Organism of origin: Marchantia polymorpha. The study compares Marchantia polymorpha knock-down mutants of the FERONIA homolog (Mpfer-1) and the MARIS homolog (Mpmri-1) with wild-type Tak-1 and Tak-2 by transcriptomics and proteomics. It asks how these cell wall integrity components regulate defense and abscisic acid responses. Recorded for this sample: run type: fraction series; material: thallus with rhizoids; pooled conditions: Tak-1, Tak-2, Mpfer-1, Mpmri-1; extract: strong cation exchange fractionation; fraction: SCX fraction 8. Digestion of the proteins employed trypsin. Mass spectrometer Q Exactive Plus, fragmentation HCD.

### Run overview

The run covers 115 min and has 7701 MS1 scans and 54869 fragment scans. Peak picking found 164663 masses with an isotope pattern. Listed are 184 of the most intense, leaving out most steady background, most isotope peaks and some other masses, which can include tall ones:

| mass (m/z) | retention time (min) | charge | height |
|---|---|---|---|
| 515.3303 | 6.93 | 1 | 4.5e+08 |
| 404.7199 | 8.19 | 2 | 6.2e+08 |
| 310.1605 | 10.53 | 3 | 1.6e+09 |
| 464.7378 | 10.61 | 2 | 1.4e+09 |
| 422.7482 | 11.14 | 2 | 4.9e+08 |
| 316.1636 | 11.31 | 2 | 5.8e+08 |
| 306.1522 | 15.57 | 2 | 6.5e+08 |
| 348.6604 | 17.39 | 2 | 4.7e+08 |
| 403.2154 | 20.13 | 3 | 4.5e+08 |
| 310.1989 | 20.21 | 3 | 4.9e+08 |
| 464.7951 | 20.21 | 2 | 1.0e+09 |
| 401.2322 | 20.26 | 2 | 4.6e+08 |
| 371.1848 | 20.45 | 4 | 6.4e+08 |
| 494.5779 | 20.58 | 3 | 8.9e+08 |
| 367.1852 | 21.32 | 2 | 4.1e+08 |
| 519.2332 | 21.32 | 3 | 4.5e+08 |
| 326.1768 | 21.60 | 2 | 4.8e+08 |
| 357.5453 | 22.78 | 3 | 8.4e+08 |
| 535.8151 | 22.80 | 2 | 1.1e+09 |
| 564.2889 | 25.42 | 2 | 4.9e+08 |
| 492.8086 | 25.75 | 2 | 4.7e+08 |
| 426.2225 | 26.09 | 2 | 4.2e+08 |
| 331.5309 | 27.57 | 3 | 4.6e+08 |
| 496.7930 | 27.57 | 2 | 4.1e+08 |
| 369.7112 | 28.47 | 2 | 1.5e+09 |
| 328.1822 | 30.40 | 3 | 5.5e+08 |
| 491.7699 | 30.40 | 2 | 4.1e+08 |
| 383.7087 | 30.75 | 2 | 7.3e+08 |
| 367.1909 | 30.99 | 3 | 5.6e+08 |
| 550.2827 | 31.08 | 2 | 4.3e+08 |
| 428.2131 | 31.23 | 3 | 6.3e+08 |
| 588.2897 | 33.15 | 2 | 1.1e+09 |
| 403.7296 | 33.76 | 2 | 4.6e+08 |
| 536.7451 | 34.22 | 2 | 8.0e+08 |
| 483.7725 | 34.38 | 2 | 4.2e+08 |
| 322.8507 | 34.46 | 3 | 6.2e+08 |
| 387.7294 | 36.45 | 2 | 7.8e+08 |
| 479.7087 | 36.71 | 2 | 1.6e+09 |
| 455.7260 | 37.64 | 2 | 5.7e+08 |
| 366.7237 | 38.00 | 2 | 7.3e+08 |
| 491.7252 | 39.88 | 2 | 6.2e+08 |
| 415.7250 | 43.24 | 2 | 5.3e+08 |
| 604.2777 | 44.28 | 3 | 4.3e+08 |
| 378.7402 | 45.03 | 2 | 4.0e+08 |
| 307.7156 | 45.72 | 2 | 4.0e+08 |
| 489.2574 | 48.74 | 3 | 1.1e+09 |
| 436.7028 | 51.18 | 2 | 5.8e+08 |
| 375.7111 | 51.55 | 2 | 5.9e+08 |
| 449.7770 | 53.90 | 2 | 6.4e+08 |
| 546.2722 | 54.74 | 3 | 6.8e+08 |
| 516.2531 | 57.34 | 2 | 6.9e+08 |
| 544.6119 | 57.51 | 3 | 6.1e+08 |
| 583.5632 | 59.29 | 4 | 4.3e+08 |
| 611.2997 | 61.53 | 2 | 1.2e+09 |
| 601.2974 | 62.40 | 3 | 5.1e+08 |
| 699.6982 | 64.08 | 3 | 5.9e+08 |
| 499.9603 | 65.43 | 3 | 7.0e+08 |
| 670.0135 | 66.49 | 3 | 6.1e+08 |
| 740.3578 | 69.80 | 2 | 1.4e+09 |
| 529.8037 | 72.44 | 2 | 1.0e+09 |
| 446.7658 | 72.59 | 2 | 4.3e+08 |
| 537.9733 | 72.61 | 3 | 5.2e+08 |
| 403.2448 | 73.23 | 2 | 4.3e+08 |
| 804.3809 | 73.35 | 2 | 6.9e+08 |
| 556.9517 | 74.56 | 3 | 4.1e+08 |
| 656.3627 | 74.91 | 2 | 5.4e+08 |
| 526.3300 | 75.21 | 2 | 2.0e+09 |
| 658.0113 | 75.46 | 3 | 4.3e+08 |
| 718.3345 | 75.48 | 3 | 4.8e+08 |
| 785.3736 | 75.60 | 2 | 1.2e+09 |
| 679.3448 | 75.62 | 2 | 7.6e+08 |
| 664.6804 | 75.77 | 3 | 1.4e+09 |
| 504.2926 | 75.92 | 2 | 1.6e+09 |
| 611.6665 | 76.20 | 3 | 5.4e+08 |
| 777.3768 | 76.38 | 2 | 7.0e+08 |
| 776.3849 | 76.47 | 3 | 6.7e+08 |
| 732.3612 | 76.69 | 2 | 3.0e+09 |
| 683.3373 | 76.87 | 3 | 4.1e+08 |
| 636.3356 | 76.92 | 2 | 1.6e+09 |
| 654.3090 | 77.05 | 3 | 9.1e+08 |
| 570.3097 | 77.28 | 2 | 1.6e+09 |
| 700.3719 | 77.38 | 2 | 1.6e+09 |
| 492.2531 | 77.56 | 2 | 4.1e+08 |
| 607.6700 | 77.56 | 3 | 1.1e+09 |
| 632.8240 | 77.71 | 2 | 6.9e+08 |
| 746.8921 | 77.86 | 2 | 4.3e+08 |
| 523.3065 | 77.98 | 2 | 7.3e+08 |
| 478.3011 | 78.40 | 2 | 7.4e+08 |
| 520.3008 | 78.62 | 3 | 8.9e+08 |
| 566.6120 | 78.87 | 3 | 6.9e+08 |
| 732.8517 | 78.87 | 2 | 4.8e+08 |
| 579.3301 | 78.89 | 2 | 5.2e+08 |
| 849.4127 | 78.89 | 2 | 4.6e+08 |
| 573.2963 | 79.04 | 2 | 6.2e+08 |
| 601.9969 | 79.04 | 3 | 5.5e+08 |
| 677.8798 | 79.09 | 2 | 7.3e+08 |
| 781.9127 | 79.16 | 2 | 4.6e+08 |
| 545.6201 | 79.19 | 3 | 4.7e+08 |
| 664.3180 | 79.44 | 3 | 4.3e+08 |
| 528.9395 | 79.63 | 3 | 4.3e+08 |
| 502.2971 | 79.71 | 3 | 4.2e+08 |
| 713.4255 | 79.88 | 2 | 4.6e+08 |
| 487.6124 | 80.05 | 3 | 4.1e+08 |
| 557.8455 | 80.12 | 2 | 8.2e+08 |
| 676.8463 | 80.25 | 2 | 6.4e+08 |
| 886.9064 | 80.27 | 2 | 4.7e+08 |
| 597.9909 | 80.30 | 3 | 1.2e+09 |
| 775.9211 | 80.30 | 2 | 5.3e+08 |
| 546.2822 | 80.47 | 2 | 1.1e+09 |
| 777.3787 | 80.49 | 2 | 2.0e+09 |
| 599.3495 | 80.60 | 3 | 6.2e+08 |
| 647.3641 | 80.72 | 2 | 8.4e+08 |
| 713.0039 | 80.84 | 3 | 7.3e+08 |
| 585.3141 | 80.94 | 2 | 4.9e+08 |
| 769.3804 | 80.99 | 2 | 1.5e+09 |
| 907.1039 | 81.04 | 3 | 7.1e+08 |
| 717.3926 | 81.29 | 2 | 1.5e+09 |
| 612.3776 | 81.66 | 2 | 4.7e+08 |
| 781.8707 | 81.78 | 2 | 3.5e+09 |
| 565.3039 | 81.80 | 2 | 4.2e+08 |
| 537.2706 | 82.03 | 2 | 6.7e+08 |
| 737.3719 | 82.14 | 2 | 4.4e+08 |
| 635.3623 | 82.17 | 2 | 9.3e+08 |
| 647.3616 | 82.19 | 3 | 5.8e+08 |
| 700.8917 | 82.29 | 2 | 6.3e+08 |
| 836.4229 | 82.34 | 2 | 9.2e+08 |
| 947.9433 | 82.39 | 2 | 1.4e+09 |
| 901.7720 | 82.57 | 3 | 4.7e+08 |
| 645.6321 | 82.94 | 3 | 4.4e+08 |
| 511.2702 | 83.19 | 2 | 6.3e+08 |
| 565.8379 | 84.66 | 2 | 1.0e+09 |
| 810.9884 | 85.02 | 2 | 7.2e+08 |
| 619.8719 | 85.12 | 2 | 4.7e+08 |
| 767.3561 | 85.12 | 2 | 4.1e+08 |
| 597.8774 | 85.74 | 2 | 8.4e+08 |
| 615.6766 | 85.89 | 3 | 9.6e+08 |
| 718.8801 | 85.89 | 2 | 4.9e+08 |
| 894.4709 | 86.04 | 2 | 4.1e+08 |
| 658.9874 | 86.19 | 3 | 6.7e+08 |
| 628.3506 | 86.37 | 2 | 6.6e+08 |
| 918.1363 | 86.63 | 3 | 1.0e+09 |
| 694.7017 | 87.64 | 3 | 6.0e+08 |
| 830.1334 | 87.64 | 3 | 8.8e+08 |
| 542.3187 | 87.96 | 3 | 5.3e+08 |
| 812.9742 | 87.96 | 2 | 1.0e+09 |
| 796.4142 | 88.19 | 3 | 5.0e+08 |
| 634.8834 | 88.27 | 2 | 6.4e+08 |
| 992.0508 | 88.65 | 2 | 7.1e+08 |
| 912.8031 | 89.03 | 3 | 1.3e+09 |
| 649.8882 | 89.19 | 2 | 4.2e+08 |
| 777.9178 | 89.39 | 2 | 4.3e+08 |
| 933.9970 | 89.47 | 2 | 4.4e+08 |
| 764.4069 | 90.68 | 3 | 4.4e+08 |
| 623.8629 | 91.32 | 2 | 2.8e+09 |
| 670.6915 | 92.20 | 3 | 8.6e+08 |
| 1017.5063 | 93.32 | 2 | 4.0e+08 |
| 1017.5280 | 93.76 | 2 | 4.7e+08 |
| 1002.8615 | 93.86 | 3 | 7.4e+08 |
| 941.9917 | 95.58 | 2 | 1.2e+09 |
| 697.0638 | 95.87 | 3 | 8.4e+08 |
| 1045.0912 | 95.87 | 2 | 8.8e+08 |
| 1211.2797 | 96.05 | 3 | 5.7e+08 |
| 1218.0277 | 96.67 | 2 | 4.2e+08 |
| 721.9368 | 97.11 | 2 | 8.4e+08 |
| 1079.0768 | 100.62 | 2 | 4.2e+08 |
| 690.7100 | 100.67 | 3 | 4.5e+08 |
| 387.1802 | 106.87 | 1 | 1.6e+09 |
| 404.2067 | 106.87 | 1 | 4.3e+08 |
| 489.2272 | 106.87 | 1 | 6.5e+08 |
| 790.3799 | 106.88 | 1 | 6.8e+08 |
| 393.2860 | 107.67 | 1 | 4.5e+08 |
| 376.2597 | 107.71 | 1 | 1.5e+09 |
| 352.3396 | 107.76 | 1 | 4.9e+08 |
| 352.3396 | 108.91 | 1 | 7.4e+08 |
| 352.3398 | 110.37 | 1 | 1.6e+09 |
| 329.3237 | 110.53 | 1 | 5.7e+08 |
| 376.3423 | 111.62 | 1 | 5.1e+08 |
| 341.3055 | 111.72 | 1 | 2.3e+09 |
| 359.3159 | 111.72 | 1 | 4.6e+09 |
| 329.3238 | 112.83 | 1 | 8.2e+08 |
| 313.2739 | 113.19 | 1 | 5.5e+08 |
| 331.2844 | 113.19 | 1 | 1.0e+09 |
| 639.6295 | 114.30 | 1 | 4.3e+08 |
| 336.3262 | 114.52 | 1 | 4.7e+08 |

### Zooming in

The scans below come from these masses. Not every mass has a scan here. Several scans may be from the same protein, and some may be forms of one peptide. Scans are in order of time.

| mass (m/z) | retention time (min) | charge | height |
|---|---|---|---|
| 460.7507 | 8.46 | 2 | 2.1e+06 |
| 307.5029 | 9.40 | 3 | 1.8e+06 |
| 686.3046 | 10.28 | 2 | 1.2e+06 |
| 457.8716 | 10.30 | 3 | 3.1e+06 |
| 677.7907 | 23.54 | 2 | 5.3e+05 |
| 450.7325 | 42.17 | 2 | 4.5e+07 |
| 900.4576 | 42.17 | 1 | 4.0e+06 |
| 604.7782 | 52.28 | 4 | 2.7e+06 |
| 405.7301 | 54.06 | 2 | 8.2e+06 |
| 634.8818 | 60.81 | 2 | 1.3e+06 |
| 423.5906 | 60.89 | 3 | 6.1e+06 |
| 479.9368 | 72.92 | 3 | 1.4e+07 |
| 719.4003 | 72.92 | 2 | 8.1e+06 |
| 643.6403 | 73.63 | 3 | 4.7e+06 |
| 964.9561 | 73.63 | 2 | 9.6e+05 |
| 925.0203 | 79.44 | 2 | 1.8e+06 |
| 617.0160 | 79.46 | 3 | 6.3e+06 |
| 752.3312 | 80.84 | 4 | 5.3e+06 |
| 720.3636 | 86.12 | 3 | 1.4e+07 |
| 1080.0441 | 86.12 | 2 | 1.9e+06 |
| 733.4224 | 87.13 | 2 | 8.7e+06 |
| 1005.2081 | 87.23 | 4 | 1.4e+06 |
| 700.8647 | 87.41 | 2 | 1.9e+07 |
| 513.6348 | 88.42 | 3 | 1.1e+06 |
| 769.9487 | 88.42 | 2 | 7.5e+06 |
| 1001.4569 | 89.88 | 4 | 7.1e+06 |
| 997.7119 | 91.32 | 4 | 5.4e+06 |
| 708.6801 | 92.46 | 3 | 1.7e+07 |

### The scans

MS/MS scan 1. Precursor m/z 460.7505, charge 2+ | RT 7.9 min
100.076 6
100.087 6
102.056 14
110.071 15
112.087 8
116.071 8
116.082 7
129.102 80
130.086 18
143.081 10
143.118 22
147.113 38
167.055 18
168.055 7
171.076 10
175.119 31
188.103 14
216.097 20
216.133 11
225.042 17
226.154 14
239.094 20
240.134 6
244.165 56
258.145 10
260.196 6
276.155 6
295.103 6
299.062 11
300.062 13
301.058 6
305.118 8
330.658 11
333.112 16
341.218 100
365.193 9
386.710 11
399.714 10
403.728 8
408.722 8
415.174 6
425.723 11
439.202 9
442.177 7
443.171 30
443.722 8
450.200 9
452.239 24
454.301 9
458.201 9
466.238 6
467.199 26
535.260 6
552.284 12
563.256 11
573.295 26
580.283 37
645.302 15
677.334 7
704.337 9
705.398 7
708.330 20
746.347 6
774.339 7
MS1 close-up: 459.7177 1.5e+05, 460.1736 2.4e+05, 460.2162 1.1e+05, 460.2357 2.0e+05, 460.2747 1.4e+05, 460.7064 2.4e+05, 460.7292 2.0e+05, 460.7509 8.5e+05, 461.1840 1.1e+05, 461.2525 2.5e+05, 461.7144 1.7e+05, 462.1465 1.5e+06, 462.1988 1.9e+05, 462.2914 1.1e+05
Proposed sequence: NTNHLPPK
ID confidence: 99%
Explained peaks:
147.113 y1
244.165 y2
341.218 y3
454.301 y4
705.398 y6
403.728 y7^2
216.097 b2
467.199 b4
580.283 b5
677.334 b6
129.102 y1-H2O
130.086 y1-NH3
226.154 y2-H2O
563.256 b5-NH3
330.658 b6-NH3^2
188.103 a2
439.202 a4
552.284 a5
452.239 parent-NH3^2
365.193 internal-NHL
466.238 internal-TNHL
110.071 H immonium

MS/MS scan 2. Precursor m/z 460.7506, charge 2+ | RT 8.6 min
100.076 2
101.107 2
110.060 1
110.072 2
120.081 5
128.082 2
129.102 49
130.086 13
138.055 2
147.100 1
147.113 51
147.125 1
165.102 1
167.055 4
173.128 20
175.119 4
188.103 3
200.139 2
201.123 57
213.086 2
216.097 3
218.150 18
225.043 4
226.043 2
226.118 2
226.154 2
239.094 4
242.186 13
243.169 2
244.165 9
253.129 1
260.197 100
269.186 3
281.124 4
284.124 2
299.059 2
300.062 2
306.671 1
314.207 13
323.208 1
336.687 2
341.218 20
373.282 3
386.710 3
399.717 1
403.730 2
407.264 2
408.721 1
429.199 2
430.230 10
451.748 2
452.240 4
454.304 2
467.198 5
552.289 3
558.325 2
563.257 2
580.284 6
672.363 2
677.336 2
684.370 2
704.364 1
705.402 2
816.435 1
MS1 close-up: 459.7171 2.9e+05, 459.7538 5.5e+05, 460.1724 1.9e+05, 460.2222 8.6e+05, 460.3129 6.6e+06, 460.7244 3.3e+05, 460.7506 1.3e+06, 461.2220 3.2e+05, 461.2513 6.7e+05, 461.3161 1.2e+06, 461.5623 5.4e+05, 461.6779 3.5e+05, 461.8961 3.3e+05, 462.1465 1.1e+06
The same precursor as scan 1. The peaks in common include that scan's b5, b6, y1, y2, y3, y4, y6 and y7^2.
Proposed sequence: NTNHLPPK
ID confidence: 99%
Explained peaks:
147.113 y1
244.165 y2
341.218 y3
454.304 y4
705.402 y6
403.730 y7^2
216.097 b2
467.198 b4
580.284 b5
677.336 b6
129.102 y1-H2O
130.086 y1-NH3
226.154 y2-H2O
323.208 y3-H2O
563.257 b5-NH3
188.103 a2
552.289 a5
451.748 parent-H2O^2
452.240 parent-NH3^2
101.107 K immonium
110.072 H immonium

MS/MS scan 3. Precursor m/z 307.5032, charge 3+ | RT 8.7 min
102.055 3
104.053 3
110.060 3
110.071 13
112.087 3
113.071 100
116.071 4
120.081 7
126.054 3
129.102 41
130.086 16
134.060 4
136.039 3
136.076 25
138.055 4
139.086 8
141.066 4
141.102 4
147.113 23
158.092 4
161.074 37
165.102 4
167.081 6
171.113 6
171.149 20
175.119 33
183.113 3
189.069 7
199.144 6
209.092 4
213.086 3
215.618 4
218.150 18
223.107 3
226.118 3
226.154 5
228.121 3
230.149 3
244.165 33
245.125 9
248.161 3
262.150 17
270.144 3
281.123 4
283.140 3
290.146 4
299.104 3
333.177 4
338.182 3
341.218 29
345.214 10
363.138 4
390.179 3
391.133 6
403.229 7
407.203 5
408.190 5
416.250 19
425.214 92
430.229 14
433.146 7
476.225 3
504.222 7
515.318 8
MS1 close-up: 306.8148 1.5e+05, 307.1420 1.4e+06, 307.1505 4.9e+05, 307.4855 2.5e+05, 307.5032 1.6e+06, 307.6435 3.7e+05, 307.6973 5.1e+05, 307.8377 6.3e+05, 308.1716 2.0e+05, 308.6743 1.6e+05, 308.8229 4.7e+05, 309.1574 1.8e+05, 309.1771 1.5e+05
Same neutral mass as scan 2, in a different charge state and at about the same time. Recurring here: that scan's y1, y2 and y3.
Proposed sequence: NTNHLPPK
ID confidence: 75%
Explained peaks:
147.113 y1
244.165 y2
341.218 y3
171.113 y3^2
129.102 y1-H2O
130.086 y1-NH3
226.154 y2-H2O
110.071 H immonium

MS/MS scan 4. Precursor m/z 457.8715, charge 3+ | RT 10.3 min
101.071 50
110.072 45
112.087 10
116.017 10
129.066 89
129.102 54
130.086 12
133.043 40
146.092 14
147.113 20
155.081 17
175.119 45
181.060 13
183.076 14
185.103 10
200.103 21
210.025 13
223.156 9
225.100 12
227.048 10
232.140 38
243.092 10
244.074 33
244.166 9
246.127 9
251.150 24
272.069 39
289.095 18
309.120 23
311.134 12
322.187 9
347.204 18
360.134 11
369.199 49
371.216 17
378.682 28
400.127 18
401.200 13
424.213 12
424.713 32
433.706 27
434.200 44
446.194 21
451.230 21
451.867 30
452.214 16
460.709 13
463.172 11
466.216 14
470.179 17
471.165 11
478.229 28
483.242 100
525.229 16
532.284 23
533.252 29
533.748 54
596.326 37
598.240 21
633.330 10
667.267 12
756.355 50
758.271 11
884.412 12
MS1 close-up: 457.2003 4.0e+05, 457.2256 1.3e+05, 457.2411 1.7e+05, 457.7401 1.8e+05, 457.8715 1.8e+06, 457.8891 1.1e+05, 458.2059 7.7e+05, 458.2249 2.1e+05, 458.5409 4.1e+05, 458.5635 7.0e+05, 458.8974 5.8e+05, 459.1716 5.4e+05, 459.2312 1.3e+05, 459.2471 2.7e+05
Proposed sequence: QC[Carbamidomethyl]QAQC[Carbamidomethyl]INHGR
ID confidence: 99%
Explained peaks:
175.119 y1
232.140 y2
369.199 y3
185.103 y3^2
483.242 y4
596.326 y5
756.355 y6
378.682 y6^2
884.412 y7
478.229 y8^2
289.095 b2
466.216 y4-NH3
434.200 y7-NH3^2
533.748 y9-NH3^2
272.069 b2-NH3
400.127 b3-NH3
470.179 b4-H2O
471.165 b4-NH3
598.240 b5-H2O
758.271 b6-H2O
101.071 a1
451.867 parent-H2O^3
200.103 internal-QA
360.134 internal-C[Carbamidomethyl]QA
110.072 H immonium
112.087 R-NH3 immonium
133.043 C(cam) immonium

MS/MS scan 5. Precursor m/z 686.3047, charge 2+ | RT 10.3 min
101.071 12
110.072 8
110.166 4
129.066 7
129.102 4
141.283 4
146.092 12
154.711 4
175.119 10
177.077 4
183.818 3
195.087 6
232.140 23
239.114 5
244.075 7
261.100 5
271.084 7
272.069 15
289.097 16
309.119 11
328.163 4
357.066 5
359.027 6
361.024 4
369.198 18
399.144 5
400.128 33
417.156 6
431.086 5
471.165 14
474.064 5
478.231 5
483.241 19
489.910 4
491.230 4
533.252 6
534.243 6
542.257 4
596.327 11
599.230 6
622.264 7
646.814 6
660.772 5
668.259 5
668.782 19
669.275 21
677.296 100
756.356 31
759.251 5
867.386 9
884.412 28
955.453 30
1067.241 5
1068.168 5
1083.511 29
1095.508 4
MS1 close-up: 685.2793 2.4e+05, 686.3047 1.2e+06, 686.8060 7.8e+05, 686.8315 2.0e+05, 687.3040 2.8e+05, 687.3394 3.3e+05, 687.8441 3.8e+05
Same neutral mass as scan 4, in a different charge state and at about the same time. Shared peaks include scan 4's y1, y2, y3, y4, y5, y6, y7 and y8^2.
Proposed sequence: QC[Carbamidomethyl]QAQC[Carbamidomethyl]INHGR
ID confidence: 99%
Explained peaks:
175.119 y1
232.140 y2
369.198 y3
483.241 y4
596.327 y5
756.356 y6
884.412 y7
955.453 y8
478.231 y8^2
1083.511 y9
542.257 y9^2
289.097 b2
417.156 b3
867.386 y7-NH3
271.084 b2-H2O
272.069 b2-NH3
399.144 b3-H2O
400.128 b3-NH3
471.165 b4-NH3
599.230 b5-NH3
759.251 b6-NH3
101.071 a1
261.100 a2
677.296 parent-H2O^2
195.087 internal-HG
328.163 internal-QAQ
110.072 H immonium

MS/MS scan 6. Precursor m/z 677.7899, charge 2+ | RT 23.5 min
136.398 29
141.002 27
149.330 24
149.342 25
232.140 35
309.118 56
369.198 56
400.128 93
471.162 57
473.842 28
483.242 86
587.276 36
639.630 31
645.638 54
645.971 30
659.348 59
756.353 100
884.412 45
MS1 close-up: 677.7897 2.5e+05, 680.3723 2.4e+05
Relative to scan 4, this peptide measures about 17.03 Da lighter. Recurring here: scan 4's y2, y3, y4, y6 and y7.
Proposed sequence: [Gln->pyro-Glu]-QC[Carbamidomethyl]QAQC[Carbamidomethyl]INHGR
ID confidence: 99%
Explained peaks:
232.140 y2
369.198 y3
483.242 y4
756.353 y6
884.412 y7
400.128 b3
471.162 b4

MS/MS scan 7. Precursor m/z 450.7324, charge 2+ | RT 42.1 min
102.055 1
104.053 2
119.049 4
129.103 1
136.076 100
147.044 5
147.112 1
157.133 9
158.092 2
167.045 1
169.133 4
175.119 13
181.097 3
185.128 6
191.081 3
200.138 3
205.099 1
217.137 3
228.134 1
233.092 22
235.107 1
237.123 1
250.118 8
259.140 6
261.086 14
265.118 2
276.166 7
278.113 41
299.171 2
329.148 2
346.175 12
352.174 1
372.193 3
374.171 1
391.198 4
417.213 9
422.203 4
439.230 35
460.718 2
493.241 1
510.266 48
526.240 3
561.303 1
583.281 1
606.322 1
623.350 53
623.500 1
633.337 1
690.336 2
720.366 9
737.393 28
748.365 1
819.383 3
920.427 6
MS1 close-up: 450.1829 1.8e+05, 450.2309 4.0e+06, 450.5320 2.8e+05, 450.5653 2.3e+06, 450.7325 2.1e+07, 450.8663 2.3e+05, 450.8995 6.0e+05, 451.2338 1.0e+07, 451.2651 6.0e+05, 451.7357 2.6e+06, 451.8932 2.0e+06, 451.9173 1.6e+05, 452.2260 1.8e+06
Proposed sequence: YNLAYTR
ID confidence: 99%
Explained peaks:
175.119 y1
276.166 y2
439.230 y3
510.266 y4
623.350 y5
737.393 y6
278.113 b2
391.198 b3
158.092 y1-NH3
259.140 y2-NH3
422.203 y3-NH3
493.241 y4-NH3
606.322 y5-NH3
720.366 y6-NH3
261.086 b2-NH3
374.171 b3-NH3
250.118 a2
157.133 internal-LA-CO
185.128 internal-LA
200.138 internal-NL-CO
228.134 internal-NL
235.107 internal-AY
237.123 internal-YT-CO
265.118 internal-YT
299.171 internal-NLA
136.076 Y immonium

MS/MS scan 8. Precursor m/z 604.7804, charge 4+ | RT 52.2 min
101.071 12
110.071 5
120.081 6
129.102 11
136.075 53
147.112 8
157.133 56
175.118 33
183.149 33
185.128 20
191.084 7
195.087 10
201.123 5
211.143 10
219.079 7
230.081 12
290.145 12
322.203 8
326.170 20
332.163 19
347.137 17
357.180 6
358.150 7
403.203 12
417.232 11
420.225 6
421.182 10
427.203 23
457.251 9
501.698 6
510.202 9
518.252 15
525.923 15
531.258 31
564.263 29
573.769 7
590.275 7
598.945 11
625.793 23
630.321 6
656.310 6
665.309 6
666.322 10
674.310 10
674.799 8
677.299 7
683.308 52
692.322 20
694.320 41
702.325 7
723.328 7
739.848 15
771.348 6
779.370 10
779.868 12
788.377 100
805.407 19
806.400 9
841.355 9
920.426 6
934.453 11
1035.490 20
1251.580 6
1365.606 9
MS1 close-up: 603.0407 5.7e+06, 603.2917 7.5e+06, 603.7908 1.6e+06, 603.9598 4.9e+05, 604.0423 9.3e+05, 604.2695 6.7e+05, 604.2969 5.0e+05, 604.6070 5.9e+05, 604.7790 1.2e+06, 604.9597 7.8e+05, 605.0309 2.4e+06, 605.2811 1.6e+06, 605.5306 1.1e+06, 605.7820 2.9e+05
Proposed sequence: AIM[Oxidation]AQYM[Oxidation]PLDSQTEIQHHDR
ID confidence: 99%
Explained peaks:
175.118 y1
290.145 y2
427.203 y3
564.263 y4
692.322 y5
805.407 y6
934.453 y7
1035.490 y8
518.252 y8^2
625.793 y10^2
1365.606 y11
683.308 y11^2
739.848 y12^2
788.377 y13^2
525.923 y13^3
185.128 b2
332.163 b3
403.203 b4
531.258 b5
694.320 b6
841.355 b7
674.310 y5-H2O
573.769 y9-NH3^2
674.799 y11-NH3^2
779.370 y13-H2O^2
779.868 y13-NH3^2
630.321 b6-CH4SO
677.299 b6-NH3
157.133 a2
666.322 a6
183.149 internal-PL-CO
191.084 internal-M[Oxidation]A-CO
211.143 internal-PL
219.079 internal-M[Oxidation]A
326.170 internal-PLD
347.137 internal-M[Oxidation]AQ
510.202 internal-M[Oxidation]AQY
101.071 Q immonium
110.071 H immonium
136.075 Y immonium

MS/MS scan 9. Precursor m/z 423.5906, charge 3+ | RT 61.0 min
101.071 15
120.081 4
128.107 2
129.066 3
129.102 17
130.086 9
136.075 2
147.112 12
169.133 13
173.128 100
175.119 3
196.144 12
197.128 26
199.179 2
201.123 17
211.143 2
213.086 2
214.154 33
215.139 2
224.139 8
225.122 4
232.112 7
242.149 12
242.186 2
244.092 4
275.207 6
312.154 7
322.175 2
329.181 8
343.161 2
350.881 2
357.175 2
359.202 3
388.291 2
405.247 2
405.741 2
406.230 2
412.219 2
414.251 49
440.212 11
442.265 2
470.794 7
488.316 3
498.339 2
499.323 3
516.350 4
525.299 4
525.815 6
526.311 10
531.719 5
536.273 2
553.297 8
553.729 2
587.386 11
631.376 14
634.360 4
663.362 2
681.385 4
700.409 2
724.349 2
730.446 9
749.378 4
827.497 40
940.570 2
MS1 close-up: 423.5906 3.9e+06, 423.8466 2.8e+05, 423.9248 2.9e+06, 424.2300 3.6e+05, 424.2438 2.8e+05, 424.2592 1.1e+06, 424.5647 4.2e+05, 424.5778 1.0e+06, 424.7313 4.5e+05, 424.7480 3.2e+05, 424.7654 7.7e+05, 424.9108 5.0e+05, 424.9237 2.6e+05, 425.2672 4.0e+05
Proposed sequence: SLQLPVDQIKK
ID confidence: 99%
Explained peaks:
147.112 y1
275.207 y2
388.291 y3
516.350 y4
631.376 y5
730.446 y6
827.497 y7
414.251 y7^2
470.794 y8^2
201.123 b2
329.181 b3
442.265 b4
129.102 y1-H2O
130.086 y1-NH3
498.339 y4-H2O
499.323 y4-NH3
405.247 y7-H2O^2
405.741 y7-NH3^2
525.815 y9-H2O^2
526.311 y9-NH3^2
312.154 b3-NH3
173.128 a2
169.133 internal-PV-CO
197.128 internal-PV
211.143 internal-LP
214.154 internal-LQ-CO
242.149 internal-LQ
242.186 internal-IK
244.092 internal-DQ
343.161 internal-VDQ
357.175 internal-DQI
440.212 internal-PVDQ
553.297 internal-PVDQI
101.071 Q immonium

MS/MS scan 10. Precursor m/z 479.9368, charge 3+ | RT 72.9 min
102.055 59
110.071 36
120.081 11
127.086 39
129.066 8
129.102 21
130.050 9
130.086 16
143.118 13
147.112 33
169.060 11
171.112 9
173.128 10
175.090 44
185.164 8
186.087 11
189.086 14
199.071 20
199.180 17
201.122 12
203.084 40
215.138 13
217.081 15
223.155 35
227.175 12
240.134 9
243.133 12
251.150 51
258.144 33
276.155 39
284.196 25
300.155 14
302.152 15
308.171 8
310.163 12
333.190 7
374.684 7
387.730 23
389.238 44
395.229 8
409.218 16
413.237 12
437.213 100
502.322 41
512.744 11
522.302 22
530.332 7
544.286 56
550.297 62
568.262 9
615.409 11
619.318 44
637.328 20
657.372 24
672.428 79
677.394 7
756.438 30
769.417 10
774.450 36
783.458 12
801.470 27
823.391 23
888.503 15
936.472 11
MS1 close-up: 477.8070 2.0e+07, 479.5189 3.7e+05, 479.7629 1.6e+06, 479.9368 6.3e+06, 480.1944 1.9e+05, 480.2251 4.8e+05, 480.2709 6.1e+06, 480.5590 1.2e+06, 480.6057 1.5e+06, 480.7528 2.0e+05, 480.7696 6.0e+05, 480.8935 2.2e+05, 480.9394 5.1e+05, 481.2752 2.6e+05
Proposed sequence: HIGELSEGLLIEK
ID confidence: 99%
Explained peaks:
147.112 y1
276.155 y2
389.238 y3
502.322 y4
615.409 y5
672.428 y6
801.470 y7
888.503 y8
251.150 b2
308.171 b3
437.213 b4
550.297 b5
637.328 b6
823.391 b8
936.472 b9
129.102 y1-H2O
130.086 y1-NH3
258.144 y2-H2O
783.458 y7-H2O
619.318 b6-H2O
310.163 b6-H2O^2
374.684 b7-H2O^2
223.155 a2
409.218 a4
522.302 a5
143.118 internal-IG-CO
171.112 internal-IG
173.128 internal-LS-CO
189.086 internal-SE-CO
199.071 internal-SE-H2O
199.180 internal-LL-CO
201.122 internal-LS
215.138 internal-EL-CO
217.081 internal-SE
227.175 internal-LL
243.133 internal-EL
284.196 internal-GLL
300.155 internal-IGE
413.237 internal-IGEL
102.055 E immonium
110.071 H immonium

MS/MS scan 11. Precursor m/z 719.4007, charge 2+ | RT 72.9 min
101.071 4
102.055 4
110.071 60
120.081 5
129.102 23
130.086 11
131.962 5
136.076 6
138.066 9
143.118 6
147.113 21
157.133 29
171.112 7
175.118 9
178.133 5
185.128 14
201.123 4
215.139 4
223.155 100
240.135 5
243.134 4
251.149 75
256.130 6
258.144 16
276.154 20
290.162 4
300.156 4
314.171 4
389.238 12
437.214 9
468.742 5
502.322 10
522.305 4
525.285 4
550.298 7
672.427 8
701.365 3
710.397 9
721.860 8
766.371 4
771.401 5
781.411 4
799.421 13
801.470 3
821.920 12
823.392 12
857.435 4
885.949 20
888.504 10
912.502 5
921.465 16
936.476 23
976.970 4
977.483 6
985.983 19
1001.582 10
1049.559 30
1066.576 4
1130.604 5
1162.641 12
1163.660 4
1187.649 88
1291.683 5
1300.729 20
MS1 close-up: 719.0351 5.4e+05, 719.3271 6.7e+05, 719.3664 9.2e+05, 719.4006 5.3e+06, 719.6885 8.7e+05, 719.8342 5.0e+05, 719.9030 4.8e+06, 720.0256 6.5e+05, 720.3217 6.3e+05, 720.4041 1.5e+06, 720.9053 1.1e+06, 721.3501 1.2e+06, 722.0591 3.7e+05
Same neutral mass as scan 10, at another charge and at about the same time. Recurring here: scan 10's b9, y1, y2, y3, y4, y6, y7 and y8.
Proposed sequence: HIGELSEGLLIEK
ID confidence: 99%
Explained peaks:
147.113 y1
276.154 y2
389.238 y3
502.322 y4
672.427 y6
801.470 y7
888.504 y8
1001.582 y9
1187.649 y11
1300.729 y12
251.149 b2
437.214 b4
550.298 b5
766.371 b7
823.392 b8
936.476 b9
468.742 b9^2
1049.559 b10
525.285 b10^2
1162.641 b11
1291.683 b12
129.102 y1-H2O
130.086 y1-NH3
258.144 y2-H2O
290.162 b3-H2O
223.155 a2
522.305 a5
710.397 parent-H2O^2
143.118 internal-IG-CO
171.112 internal-IG
201.123 internal-LS
215.139 internal-EL-CO
243.134 internal-EL
300.156 internal-IGE
102.055 E immonium
110.071 H immonium

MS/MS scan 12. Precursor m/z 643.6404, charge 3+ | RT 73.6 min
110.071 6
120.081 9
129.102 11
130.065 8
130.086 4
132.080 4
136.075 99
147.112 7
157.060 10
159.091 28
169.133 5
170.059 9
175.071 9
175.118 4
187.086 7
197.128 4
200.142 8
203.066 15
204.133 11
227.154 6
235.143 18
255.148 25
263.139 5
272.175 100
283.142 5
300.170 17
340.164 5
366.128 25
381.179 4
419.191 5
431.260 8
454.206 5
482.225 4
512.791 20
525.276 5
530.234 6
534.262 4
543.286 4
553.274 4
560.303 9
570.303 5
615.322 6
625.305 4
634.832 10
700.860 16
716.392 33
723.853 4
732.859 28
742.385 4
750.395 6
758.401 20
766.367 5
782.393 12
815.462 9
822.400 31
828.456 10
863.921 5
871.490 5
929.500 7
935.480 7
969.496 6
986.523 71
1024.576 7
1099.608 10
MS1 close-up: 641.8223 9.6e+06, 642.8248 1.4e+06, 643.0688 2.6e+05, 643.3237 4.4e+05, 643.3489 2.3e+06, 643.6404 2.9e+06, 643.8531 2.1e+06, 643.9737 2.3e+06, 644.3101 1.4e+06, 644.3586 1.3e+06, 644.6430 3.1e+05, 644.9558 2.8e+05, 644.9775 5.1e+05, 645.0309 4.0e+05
Proposed sequence: SDYVGSFTHLPSGVTSM[Oxidation]K
ID confidence: 90%
Explained peaks:
147.112 y1
381.179 y3
482.225 y4
822.400 y8
935.480 y9
732.859 y14^2
782.393 y15^2
863.921 y16^2
203.066 b2
366.128 b3
129.102 y1-H2O
130.086 y1-NH3
758.401 y8-CH4SO
871.490 y9-CH4SO
700.860 y14-CH4SO^2
723.853 y14-H2O^2
750.395 y15-CH4SO^2
175.071 a2
110.071 H immonium
120.081 F immonium
136.075 Y immonium

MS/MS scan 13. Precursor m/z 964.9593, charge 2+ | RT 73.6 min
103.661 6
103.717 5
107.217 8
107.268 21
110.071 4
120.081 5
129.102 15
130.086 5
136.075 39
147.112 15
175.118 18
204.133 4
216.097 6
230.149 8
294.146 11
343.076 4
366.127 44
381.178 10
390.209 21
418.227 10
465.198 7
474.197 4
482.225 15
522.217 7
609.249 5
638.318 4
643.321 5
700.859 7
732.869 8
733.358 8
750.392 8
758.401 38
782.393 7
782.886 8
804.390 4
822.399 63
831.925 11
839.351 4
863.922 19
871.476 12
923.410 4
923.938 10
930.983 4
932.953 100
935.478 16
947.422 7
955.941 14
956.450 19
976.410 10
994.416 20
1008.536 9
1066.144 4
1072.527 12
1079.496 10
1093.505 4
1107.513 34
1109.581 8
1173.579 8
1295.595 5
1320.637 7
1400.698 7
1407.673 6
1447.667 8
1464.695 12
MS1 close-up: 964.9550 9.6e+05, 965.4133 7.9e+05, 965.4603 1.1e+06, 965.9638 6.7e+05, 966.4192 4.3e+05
Same neutral mass as scan 12, in a different charge state and at about the same time. Shared peaks include that scan's y1, y3, y4, y8, y9, y14^2, y15^2 and y16^2.
Proposed sequence: SDYVGSFTHLPSGVTSM[Oxidation]K
ID confidence: 99%
Explained peaks:
147.112 y1
294.146 y2
381.178 y3
482.225 y4
638.318 y6
822.399 y8
935.478 y9
1072.527 y10
1173.579 y11
1320.637 y12
1407.673 y13
1464.695 y14
732.869 y14^2
782.393 y15^2
863.922 y16^2
366.127 b3
465.198 b4
522.217 b5
609.249 b6
994.416 b9
1107.513 b10
1447.667 b14
129.102 y1-H2O
130.086 y1-NH3
230.149 y2-CH4SO
418.227 y4-CH4SO
758.401 y8-CH4SO
804.390 y8-H2O
1008.536 y10-CH4SO
1109.581 y11-CH4SO
700.859 y14-CH4SO^2
750.392 y15-CH4SO^2
831.925 y16-CH4SO^2
839.351 b8-H2O
976.410 b9-H2O
932.953 parent-CH4SO^2
955.941 parent-H2O^2
956.450 parent-NH3^2
110.071 H immonium
120.081 F immonium
136.075 Y immonium

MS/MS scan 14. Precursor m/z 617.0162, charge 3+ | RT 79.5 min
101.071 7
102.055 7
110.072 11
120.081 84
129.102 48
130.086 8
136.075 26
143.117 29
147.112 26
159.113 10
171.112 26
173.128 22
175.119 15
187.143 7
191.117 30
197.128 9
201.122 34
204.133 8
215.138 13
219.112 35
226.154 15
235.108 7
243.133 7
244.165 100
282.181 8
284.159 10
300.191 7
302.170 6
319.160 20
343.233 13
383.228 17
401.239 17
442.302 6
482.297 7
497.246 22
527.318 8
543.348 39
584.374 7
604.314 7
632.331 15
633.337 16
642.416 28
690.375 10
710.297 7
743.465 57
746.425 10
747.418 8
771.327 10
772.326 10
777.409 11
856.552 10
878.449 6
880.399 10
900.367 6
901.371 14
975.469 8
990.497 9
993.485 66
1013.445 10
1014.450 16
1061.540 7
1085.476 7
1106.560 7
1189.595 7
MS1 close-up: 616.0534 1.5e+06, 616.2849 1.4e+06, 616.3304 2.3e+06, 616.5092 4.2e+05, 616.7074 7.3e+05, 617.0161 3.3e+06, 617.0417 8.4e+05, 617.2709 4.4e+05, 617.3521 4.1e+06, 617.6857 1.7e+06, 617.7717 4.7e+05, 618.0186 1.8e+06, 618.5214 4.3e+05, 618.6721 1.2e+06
Proposed sequence: IGIKDYSTDITVTVVPK
ID confidence: 99%
Explained peaks:
147.112 y1
244.165 y2
343.233 y3
442.302 y4
543.348 y5
642.416 y6
743.465 y7
856.552 y8
171.112 b2
527.318 b5
690.375 b6
777.409 b7
878.449 b8
993.485 b9
497.246 b9^2
1106.560 b10
604.314 b11^2
129.102 y1-H2O
130.086 y1-NH3
226.154 y2-H2O
975.469 b9-H2O
1189.595 b11-H2O
143.117 a2
173.128 internal-TV-CO
187.143 internal-IT-CO
197.128 internal-VP
201.122 internal-TV
215.138 internal-IT
282.181 internal-VTV-H2O
284.159 internal-TVT-H2O
300.191 internal-VTV
302.170 internal-TVT
401.239 internal-TVTV
136.075 Y immonium

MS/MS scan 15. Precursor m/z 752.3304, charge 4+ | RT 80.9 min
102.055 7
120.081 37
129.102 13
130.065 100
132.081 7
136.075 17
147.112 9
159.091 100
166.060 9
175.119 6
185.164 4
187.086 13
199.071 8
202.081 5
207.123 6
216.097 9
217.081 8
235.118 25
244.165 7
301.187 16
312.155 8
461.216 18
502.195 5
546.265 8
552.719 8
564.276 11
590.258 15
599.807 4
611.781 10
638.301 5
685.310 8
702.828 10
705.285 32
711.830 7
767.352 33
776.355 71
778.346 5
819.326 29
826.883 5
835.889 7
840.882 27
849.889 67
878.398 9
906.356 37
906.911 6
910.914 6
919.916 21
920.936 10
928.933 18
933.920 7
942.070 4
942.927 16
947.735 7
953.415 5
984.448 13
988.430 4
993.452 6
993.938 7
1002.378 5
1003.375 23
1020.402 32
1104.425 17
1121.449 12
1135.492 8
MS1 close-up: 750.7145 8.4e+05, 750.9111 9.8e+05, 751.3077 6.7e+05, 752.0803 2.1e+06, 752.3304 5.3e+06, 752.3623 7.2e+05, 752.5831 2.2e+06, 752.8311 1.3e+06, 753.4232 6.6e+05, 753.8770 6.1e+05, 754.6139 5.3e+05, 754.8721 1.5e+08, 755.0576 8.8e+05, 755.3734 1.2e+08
Proposed sequence: ESLPHPDDRVEFEFWTNSNDEC[Carbamidomethyl]GPK at M+1
ID confidence: 99%
Explained peaks:
147.112 y1
244.165 y2
301.187 y3
461.216 y4
590.258 y5
705.285 y6
819.326 y7
906.356 y8
1020.402 y9
1121.449 y10
217.081 b2
564.276 b5
776.355 b7
638.301 b11^2
711.830 b12^2
849.889 b14^2
942.927 b15^2
993.452 b16^2
129.102 y1-H2O
1003.375 y9-NH3
502.195 y9-NH3^2
1104.425 y10-NH3
552.719 y10-NH3^2
199.071 b2-H2O
312.155 b3-H2O
546.265 b5-H2O
702.828 b12-H2O^2
767.352 b13-H2O^2
840.882 b14-H2O^2
933.920 b15-H2O^2
984.448 b16-H2O^2
102.055 a1
202.081 internal-NS
207.123 internal-PH-CO
216.097 internal-TN
235.118 internal-PH
120.081 F immonium
159.091 W immonium

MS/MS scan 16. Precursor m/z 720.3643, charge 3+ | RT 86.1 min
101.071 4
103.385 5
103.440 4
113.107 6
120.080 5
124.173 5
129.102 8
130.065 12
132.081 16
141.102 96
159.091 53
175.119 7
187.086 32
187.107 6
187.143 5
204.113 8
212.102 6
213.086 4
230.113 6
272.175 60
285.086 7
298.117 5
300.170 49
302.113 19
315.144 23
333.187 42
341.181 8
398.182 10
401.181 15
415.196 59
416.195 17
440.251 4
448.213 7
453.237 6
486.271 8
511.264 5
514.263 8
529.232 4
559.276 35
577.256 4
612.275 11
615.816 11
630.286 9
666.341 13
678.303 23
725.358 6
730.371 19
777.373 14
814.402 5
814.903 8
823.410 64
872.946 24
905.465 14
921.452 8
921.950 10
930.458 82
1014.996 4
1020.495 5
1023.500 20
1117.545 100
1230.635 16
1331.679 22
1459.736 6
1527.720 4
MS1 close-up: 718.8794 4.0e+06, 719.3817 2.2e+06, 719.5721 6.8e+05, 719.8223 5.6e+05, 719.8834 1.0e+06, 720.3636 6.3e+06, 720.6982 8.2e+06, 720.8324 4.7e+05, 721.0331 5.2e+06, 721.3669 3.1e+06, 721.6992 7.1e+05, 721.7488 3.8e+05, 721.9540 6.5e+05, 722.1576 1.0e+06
Proposed sequence: LWDVWQTLPDKVTEDGTR
ID confidence: 99%
Explained peaks:
175.119 y1
333.187 y3
448.213 y4
577.256 y5
678.303 y6
777.373 y7
905.465 y8
453.237 y8^2
1020.495 y9
1117.545 y10
559.276 y10^2
1230.635 y11
615.816 y11^2
1331.679 y12
666.341 y12^2
1459.736 y13
730.371 y13^2
823.410 y14^2
872.946 y15^2
930.458 y16^2
1023.500 y17^2
300.170 b2
415.196 b3
514.263 b4
814.402 y14-H2O^2
814.903 y14-NH3^2
921.452 y16-H2O^2
921.950 y16-NH3^2
272.175 a2
486.271 a4
212.102 internal-QT-H2O
213.086 internal-PD
230.113 internal-QT
302.113 internal-WD
315.144 internal-WQ
341.181 internal-PDK
398.182 internal-WQT-H2O
401.181 internal-WDV
416.195 internal-WQT
440.251 internal-QTLP
101.071 Q immonium
159.091 W immonium

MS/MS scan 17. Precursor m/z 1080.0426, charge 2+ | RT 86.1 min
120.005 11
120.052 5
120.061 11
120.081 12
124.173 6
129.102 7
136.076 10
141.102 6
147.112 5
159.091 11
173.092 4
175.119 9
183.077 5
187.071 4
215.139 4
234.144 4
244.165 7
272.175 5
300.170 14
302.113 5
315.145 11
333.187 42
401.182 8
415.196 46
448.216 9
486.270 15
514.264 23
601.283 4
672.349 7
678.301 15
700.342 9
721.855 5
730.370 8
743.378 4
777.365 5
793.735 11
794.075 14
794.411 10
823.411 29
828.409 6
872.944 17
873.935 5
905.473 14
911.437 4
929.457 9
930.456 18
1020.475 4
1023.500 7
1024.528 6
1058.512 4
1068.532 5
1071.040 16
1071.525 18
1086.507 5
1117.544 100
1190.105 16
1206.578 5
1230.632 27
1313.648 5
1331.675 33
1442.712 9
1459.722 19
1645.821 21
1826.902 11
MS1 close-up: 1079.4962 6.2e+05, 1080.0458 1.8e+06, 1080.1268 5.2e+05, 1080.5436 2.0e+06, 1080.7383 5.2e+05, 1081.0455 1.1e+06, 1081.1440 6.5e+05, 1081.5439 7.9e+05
The same neutral mass as scan 16, at another charge and at about the same time. Shared peaks include scan 16's y11, y12, y13, y13^2, y14^2, y15^2, y16^2 and y17^2.
Proposed sequence: LWDVWQTLPDKVTEDGTR
ID confidence: 99%
Explained peaks:
175.119 y1
333.187 y3
448.216 y4
678.301 y6
777.365 y7
905.473 y8
1117.544 y10
1230.632 y11
1331.675 y12
1459.722 y13
730.370 y13^2
1645.821 y14
823.411 y14^2
872.944 y15^2
930.456 y16^2
1023.500 y17^2
300.170 b2
415.196 b3
514.264 b4
700.342 b5
828.409 b6
929.457 b7
1826.902 b15
1313.648 y12-H2O
1442.712 y13-NH3
721.855 y13-NH3^2
911.437 b7-H2O
1024.528 b8-H2O
272.175 a2
486.270 a4
672.349 a5
1071.040 parent-H2O^2
1071.525 parent-NH3^2
215.139 internal-TL
302.113 internal-WD
315.145 internal-WQ
401.182 internal-WDV
159.091 W immonium

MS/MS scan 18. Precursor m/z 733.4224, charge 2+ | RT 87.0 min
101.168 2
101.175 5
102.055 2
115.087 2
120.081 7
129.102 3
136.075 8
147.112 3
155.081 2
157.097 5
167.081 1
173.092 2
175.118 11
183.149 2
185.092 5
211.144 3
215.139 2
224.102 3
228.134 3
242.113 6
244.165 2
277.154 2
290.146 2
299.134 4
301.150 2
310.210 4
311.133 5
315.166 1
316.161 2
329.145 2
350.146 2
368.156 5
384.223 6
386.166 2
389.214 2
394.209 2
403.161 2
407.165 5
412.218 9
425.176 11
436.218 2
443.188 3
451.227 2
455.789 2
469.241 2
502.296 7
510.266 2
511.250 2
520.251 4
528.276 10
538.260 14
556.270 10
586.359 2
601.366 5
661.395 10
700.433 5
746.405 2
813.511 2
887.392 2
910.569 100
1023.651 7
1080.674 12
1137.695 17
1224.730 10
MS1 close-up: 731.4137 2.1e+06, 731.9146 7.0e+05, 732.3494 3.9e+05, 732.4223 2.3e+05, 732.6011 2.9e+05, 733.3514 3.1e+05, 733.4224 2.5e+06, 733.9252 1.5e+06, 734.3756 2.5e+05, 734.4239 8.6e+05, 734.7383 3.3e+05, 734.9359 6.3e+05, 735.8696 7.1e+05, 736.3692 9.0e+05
Proposed sequence: SGPSGGLPIVVLVDR
ID confidence: 99%
Explained peaks:
175.118 y1
290.146 y2
389.214 y3
502.296 y4
601.366 y5
700.433 y6
813.511 y7
910.569 y8
455.789 y8^2
1023.651 y9
1080.674 y10
1137.695 y11
1224.730 y12
661.395 y13^2
242.113 b3
329.145 b4
386.166 b5
443.188 b6
556.270 b7
224.102 b3-H2O
311.133 b4-H2O
368.156 b5-H2O
425.176 b6-H2O
538.260 b7-H2O
301.150 a4
528.276 a7
155.081 internal-GP
157.097 internal-PS-CO
167.081 internal-PS-H2O
183.149 internal-LP-CO
185.092 internal-PS
211.144 internal-LP
228.134 internal-GGL
299.134 internal-GPSG
310.210 internal-PIV
315.166 internal-SGGL
412.218 internal-PSGGL

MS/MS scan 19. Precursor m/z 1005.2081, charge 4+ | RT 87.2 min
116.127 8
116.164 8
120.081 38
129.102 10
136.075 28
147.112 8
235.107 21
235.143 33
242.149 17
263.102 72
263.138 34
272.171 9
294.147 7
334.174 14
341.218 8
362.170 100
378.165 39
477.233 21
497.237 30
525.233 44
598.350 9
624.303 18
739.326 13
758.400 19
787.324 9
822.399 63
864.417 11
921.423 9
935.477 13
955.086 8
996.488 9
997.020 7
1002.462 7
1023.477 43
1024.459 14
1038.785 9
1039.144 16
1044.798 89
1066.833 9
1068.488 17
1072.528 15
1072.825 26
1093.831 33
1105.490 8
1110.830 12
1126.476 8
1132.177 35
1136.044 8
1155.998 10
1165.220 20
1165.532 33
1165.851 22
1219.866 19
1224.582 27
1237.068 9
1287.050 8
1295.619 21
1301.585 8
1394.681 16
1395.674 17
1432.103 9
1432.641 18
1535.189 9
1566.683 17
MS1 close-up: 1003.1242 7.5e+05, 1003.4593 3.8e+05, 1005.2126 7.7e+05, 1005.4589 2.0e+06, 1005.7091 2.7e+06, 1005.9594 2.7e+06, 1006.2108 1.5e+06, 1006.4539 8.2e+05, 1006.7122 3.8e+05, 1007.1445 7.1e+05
Compared with scan 13, this peptide measures about 2088.90 Da heavier. Recurring here: that scan's y1, y2, y8, y9 and y10.
Proposed sequence: FDVYVDFPTANM[Oxidation]ESDVDKSDYVGSFTHLPSGVTSM[Oxidation]K
ID confidence: 90%
Explained peaks:
147.112 y1
294.147 y2
822.399 y8
935.477 y9
1072.528 y10
921.423 y17^2
1136.044 y21^2
1237.068 y23^2
1301.585 y24^2
955.086 y26^3
1566.683 y29^2
1044.798 y29^3
1093.831 y30^3
1132.177 y31^3
1165.220 y32^3
263.102 b2
362.170 b3
525.233 b4
624.303 b5
739.326 b6
129.102 y1-H2O
758.400 y8-CH4SO
235.107 a2
334.174 a3
497.237 a4
235.143 internal-VY-CO
263.138 internal-VY
378.165 internal-DVY
477.233 internal-DVYV
120.081 F immonium
136.075 Y immonium

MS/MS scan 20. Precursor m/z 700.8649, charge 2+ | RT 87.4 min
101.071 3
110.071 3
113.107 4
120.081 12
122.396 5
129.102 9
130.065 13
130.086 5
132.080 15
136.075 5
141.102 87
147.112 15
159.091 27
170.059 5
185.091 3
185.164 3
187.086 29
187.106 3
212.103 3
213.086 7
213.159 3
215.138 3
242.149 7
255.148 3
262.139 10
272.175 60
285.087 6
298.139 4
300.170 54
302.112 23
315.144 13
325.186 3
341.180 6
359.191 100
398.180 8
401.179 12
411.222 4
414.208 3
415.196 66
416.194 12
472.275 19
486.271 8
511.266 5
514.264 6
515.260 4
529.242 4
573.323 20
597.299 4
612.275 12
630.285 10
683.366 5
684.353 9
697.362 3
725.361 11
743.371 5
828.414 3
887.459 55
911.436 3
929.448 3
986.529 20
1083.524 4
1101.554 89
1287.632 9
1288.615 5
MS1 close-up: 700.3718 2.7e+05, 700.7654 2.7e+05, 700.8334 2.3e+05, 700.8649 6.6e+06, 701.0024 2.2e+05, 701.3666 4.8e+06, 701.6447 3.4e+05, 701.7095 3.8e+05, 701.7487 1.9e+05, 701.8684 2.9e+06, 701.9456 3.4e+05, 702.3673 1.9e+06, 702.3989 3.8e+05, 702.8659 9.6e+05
Against scan 17, the neutral mass is about 758.36 Da lighter. Recurring here: that scan's b2, b3, b4 and b7. Moved by the same mass: that scan's y8 to 147.112 (y1 here), y10 to 359.191 (y3 here), y11 to 472.275 (y4 here), y12 to 573.323 (y5 here), y14 to 887.459 (y7 here).
Proposed sequence: LWDVWQTLPDK
ID confidence: 99%
Explained peaks:
147.112 y1
262.139 y2
359.191 y3
472.275 y4
573.323 y5
887.459 y7
986.529 y8
1101.554 y9
1287.632 y10
300.170 b2
415.196 b3
514.264 b4
929.448 b7
129.102 y1-H2O
130.086 y1-NH3
341.180 y3-H2O
683.366 y6-H2O
684.353 y6-NH3
911.436 b7-H2O
272.175 a2
486.271 a4
185.091 internal-PD-CO
213.086 internal-PD
215.138 internal-TL
302.112 internal-WD
315.144 internal-WQ
398.180 internal-WQT-H2O
401.179 internal-WDV
416.194 internal-WQT
515.260 internal-VWQT
529.242 internal-DVWQ
101.071 Q immonium
159.091 W immonium

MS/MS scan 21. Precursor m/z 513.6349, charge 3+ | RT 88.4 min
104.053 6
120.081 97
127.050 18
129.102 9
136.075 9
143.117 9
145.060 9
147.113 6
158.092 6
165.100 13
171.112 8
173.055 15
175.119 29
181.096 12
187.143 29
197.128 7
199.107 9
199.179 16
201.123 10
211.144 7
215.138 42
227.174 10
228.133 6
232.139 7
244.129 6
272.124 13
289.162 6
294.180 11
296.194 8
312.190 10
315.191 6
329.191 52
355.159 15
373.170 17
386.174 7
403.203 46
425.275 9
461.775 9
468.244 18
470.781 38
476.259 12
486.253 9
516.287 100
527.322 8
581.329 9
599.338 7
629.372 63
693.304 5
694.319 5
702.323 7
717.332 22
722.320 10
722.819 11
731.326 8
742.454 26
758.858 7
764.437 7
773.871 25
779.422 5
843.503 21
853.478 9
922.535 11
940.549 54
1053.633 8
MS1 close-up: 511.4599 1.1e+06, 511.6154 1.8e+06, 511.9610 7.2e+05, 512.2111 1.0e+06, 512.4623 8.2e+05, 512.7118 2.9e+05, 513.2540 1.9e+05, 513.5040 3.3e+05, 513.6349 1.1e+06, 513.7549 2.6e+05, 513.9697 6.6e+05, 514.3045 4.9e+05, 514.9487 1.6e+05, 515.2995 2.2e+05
Proposed sequence: GDVTILPTLIINNR
ID confidence: 99%
Explained peaks:
175.119 y1
289.162 y2
403.203 y3
516.287 y4
629.372 y5
315.191 y5^2
742.454 y6
843.503 y7
940.549 y8
470.781 y8^2
1053.633 y9
527.322 y9^2
173.055 b2
272.124 b3
373.170 b4
486.253 b5
599.338 b6
158.092 y1-NH3
386.174 y3-NH3
922.535 y8-H2O
461.775 y8-H2O^2
355.159 b4-H2O
468.244 b5-H2O
581.329 b6-H2O
779.422 b8-H2O
145.060 a2
244.129 a3
171.112 internal-PT-CO
181.096 internal-PT-H2O
187.143 internal-TI-CO
197.128 internal-TI-H2O
199.107 internal-PT
199.179 internal-IL-CO
201.123 internal-VT
211.144 internal-LP
215.138 internal-TI
227.174 internal-IL
228.133 internal-IN
294.180 internal-LPT-H2O
312.190 internal-LPT
425.275 internal-TILP

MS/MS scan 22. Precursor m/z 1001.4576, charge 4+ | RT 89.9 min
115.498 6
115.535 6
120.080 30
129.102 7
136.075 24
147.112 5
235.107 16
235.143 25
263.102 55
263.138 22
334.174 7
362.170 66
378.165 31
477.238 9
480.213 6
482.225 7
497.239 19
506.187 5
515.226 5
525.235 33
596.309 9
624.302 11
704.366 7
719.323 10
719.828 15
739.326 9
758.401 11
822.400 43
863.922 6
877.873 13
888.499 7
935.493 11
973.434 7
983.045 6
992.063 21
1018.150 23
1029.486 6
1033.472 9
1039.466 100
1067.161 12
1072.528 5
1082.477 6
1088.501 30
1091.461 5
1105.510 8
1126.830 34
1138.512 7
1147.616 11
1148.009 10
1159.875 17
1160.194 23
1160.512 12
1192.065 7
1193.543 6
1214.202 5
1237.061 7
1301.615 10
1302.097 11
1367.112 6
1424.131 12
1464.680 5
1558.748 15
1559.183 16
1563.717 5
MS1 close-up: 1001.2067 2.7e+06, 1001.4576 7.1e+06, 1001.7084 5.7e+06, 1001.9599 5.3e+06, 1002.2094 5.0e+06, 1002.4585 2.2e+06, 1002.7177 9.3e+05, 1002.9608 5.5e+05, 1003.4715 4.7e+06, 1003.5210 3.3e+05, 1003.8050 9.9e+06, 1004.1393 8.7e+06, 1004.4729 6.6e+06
Proposed sequence: FDVYVDFPTANMESDVDKSDYVGSFTHLPSGVTSM[Oxidation]K at M+1
ID confidence: 95%
Competing matches: FDVYVDFPTAN[Deamidated]MESDVDKSDYVGSFTHLPSGVTSM[Oxidation]K, probability 5%
Explained peaks, taking the likeliest candidate:
147.112 y1
482.225 y4
822.400 y8
935.493 y9
1072.528 y10
863.922 y16^2
1193.543 y22^2
1237.061 y23^2
1301.615 y24^2
1367.112 y25^2
1424.131 y26^2
973.434 y27^3
1039.466 y29^3
1088.501 y30^3
1126.830 y31^3
1159.875 y32^3
1214.202 y33^3
263.102 b2
362.170 b3
525.235 b4
624.302 b5
739.326 b6
129.102 y1-H2O
758.401 y8-CH4SO
235.107 a2
334.174 a3
497.239 a4
596.309 a5
235.143 internal-VY-CO
263.138 internal-VY
378.165 internal-DVY
515.226 internal-PTANM
120.080 F immonium
136.075 Y immonium

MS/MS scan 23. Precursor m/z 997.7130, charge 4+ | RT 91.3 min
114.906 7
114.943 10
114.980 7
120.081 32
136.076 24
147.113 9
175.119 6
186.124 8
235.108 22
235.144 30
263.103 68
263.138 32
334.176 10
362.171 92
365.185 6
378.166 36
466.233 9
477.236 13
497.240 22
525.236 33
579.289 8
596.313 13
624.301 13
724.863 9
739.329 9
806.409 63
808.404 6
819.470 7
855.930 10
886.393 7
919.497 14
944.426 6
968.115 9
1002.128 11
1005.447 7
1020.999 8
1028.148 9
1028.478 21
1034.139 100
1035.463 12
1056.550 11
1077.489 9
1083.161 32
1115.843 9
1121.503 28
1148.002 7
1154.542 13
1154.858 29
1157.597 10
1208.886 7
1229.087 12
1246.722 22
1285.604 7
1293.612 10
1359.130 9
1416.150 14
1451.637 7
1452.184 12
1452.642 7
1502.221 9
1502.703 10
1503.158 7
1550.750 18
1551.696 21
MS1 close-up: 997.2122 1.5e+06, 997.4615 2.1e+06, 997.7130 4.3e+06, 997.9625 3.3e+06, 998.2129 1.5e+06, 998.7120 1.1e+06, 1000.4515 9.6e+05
Proposed sequence: FDVYVDFPTANMESDVDKSDYVGSFTHLPSGVTSMK at M+2
ID confidence: 98%
Explained peaks:
147.113 y1
365.185 y3
466.233 y4
806.409 y8
919.497 y9
1056.550 y10
1157.597 y11
724.863 y14^2
855.930 y16^2
1020.999 y19^2
1229.087 y23^2
1293.612 y24^2
1359.130 y25^2
1416.150 y26^2
944.426 y26^3
968.115 y27^3
1034.139 y29^3
1083.161 y30^3
1121.503 y31^3
1154.542 y32^3
1208.886 y33^3
263.103 b2
362.171 b3
525.236 b4
624.301 b5
739.329 b6
886.393 b7
235.108 a2
334.176 a3
497.240 a4
235.144 internal-VY-CO
263.138 internal-VY
378.166 internal-DVY
477.236 internal-DVYV
120.081 F immonium
136.076 Y immonium

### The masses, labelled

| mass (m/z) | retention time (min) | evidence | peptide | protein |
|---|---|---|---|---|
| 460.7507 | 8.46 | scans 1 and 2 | NTNHLPPK | Tyrosinase copper-binding domain-containing protein (A0AAF6BK96) |
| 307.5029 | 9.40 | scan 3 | NTNHLPPK (uncertain) | Tyrosinase copper-binding domain-containing protein (A0AAF6BK96), if the peptide is right |
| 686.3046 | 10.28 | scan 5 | QC[Carbamidomethyl]QAQC[Carbamidomethyl]INHGR | Uncharacterized protein (A0A176VEX3) |
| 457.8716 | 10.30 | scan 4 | QC[Carbamidomethyl]QAQC[Carbamidomethyl]INHGR | Uncharacterized protein (A0A176VEX3) |
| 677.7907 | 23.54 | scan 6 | [Gln->pyro-Glu]-QC[Carbamidomethyl]QAQC[Carbamidomethyl]INHGR | Uncharacterized protein (A0A176VEX3) |
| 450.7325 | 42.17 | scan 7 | YNLAYTR | Tyrosinase copper-binding domain-containing protein (A0AAF6BK96) |
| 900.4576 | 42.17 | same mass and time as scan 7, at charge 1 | YNLAYTR | Tyrosinase copper-binding domain-containing protein (A0AAF6BK96) |
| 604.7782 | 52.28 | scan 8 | AIM[Oxidation]AQYM[Oxidation]PLDSQTEIQHHDR | Uncharacterized protein (A0A176VEX3) |
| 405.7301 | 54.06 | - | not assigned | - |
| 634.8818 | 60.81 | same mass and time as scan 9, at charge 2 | SLQLPVDQIKK | Uncharacterized protein (A0A176VEX3) |
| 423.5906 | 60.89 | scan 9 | SLQLPVDQIKK | Uncharacterized protein (A0A176VEX3) |
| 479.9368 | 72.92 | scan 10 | HIGELSEGLLIEK | Tyrosinase copper-binding domain-containing protein (A0AAF6BK96) |
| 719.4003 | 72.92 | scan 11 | HIGELSEGLLIEK | Tyrosinase copper-binding domain-containing protein (A0AAF6BK96) |
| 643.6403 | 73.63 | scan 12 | SDYVGSFTHLPSGVTSM[Oxidation]K | Tyrosinase copper-binding domain-containing protein (A0AAF6BK96) |
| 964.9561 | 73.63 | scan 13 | SDYVGSFTHLPSGVTSM[Oxidation]K | Tyrosinase copper-binding domain-containing protein (A0AAF6BK96) |
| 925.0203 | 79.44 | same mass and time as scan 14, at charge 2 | IGIKDYSTDITVTVVPK | Tyrosinase copper-binding domain-containing protein (A0AAF6BK96) |
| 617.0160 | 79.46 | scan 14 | IGIKDYSTDITVTVVPK | Tyrosinase copper-binding domain-containing protein (A0AAF6BK96) |
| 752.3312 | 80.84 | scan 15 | ESLPHPDDRVEFEFWTNSNDEC[Carbamidomethyl]GPK at M+1 | Uncharacterized protein (A0A176VEX3) |
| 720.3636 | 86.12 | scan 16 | LWDVWQTLPDKVTEDGTR | Tyrosinase copper-binding domain-containing protein (A0AAF6BK96) |
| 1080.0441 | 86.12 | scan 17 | LWDVWQTLPDKVTEDGTR | Tyrosinase copper-binding domain-containing protein (A0AAF6BK96) |
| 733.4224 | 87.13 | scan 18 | SGPSGGLPIVVLVDR | Uncharacterized protein (A0A176VEX3) |
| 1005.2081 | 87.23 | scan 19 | FDVYVDFPTANM[Oxidation]ESDVDKSDYVGSFTHLPSGVTSM[Oxidation]K | Tyrosinase copper-binding domain-containing protein (A0AAF6BK96) |
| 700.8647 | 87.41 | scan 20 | LWDVWQTLPDK | Tyrosinase copper-binding domain-containing protein (A0AAF6BK96) |
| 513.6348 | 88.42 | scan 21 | GDVTILPTLIINNR | Uncharacterized protein (A0A176VEX3) |
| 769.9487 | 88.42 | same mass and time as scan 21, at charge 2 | GDVTILPTLIINNR | Uncharacterized protein (A0A176VEX3) |
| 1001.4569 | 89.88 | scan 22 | FDVYVDFPTANMESDVDKSDYVGSFTHLPSGVTSM[Oxidation]K at M+1 | Tyrosinase copper-binding domain-containing protein (A0AAF6BK96) |
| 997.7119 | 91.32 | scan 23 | FDVYVDFPTANMESDVDKSDYVGSFTHLPSGVTSMK at M+2 | Tyrosinase copper-binding domain-containing protein (A0AAF6BK96) |
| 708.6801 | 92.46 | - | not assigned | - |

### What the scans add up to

- Scans 1, 2, 7, 10, 11, 12, 13, 14, 16, 17, 19, 20, 22 and 23: 8 peptides of Tyrosinase copper-binding domain-containing protein (Mp_5g19980, A0AAF6BK96). These scans cover residues 105-111, 227-234, 349-366, 479-491, 502-537 and 567-583 of its 603 residues. Scan 3 may belong here too.
- Scans 4, 5, 6, 8, 9, 15, 18 and 21: 6 peptides of Uncharacterized protein (AXG93_698s1190, A0A176VEX3). These scans cover residues 141-155, 237-261, 305-315, 386-396, 424-437 and 665-684 of its 687 residues.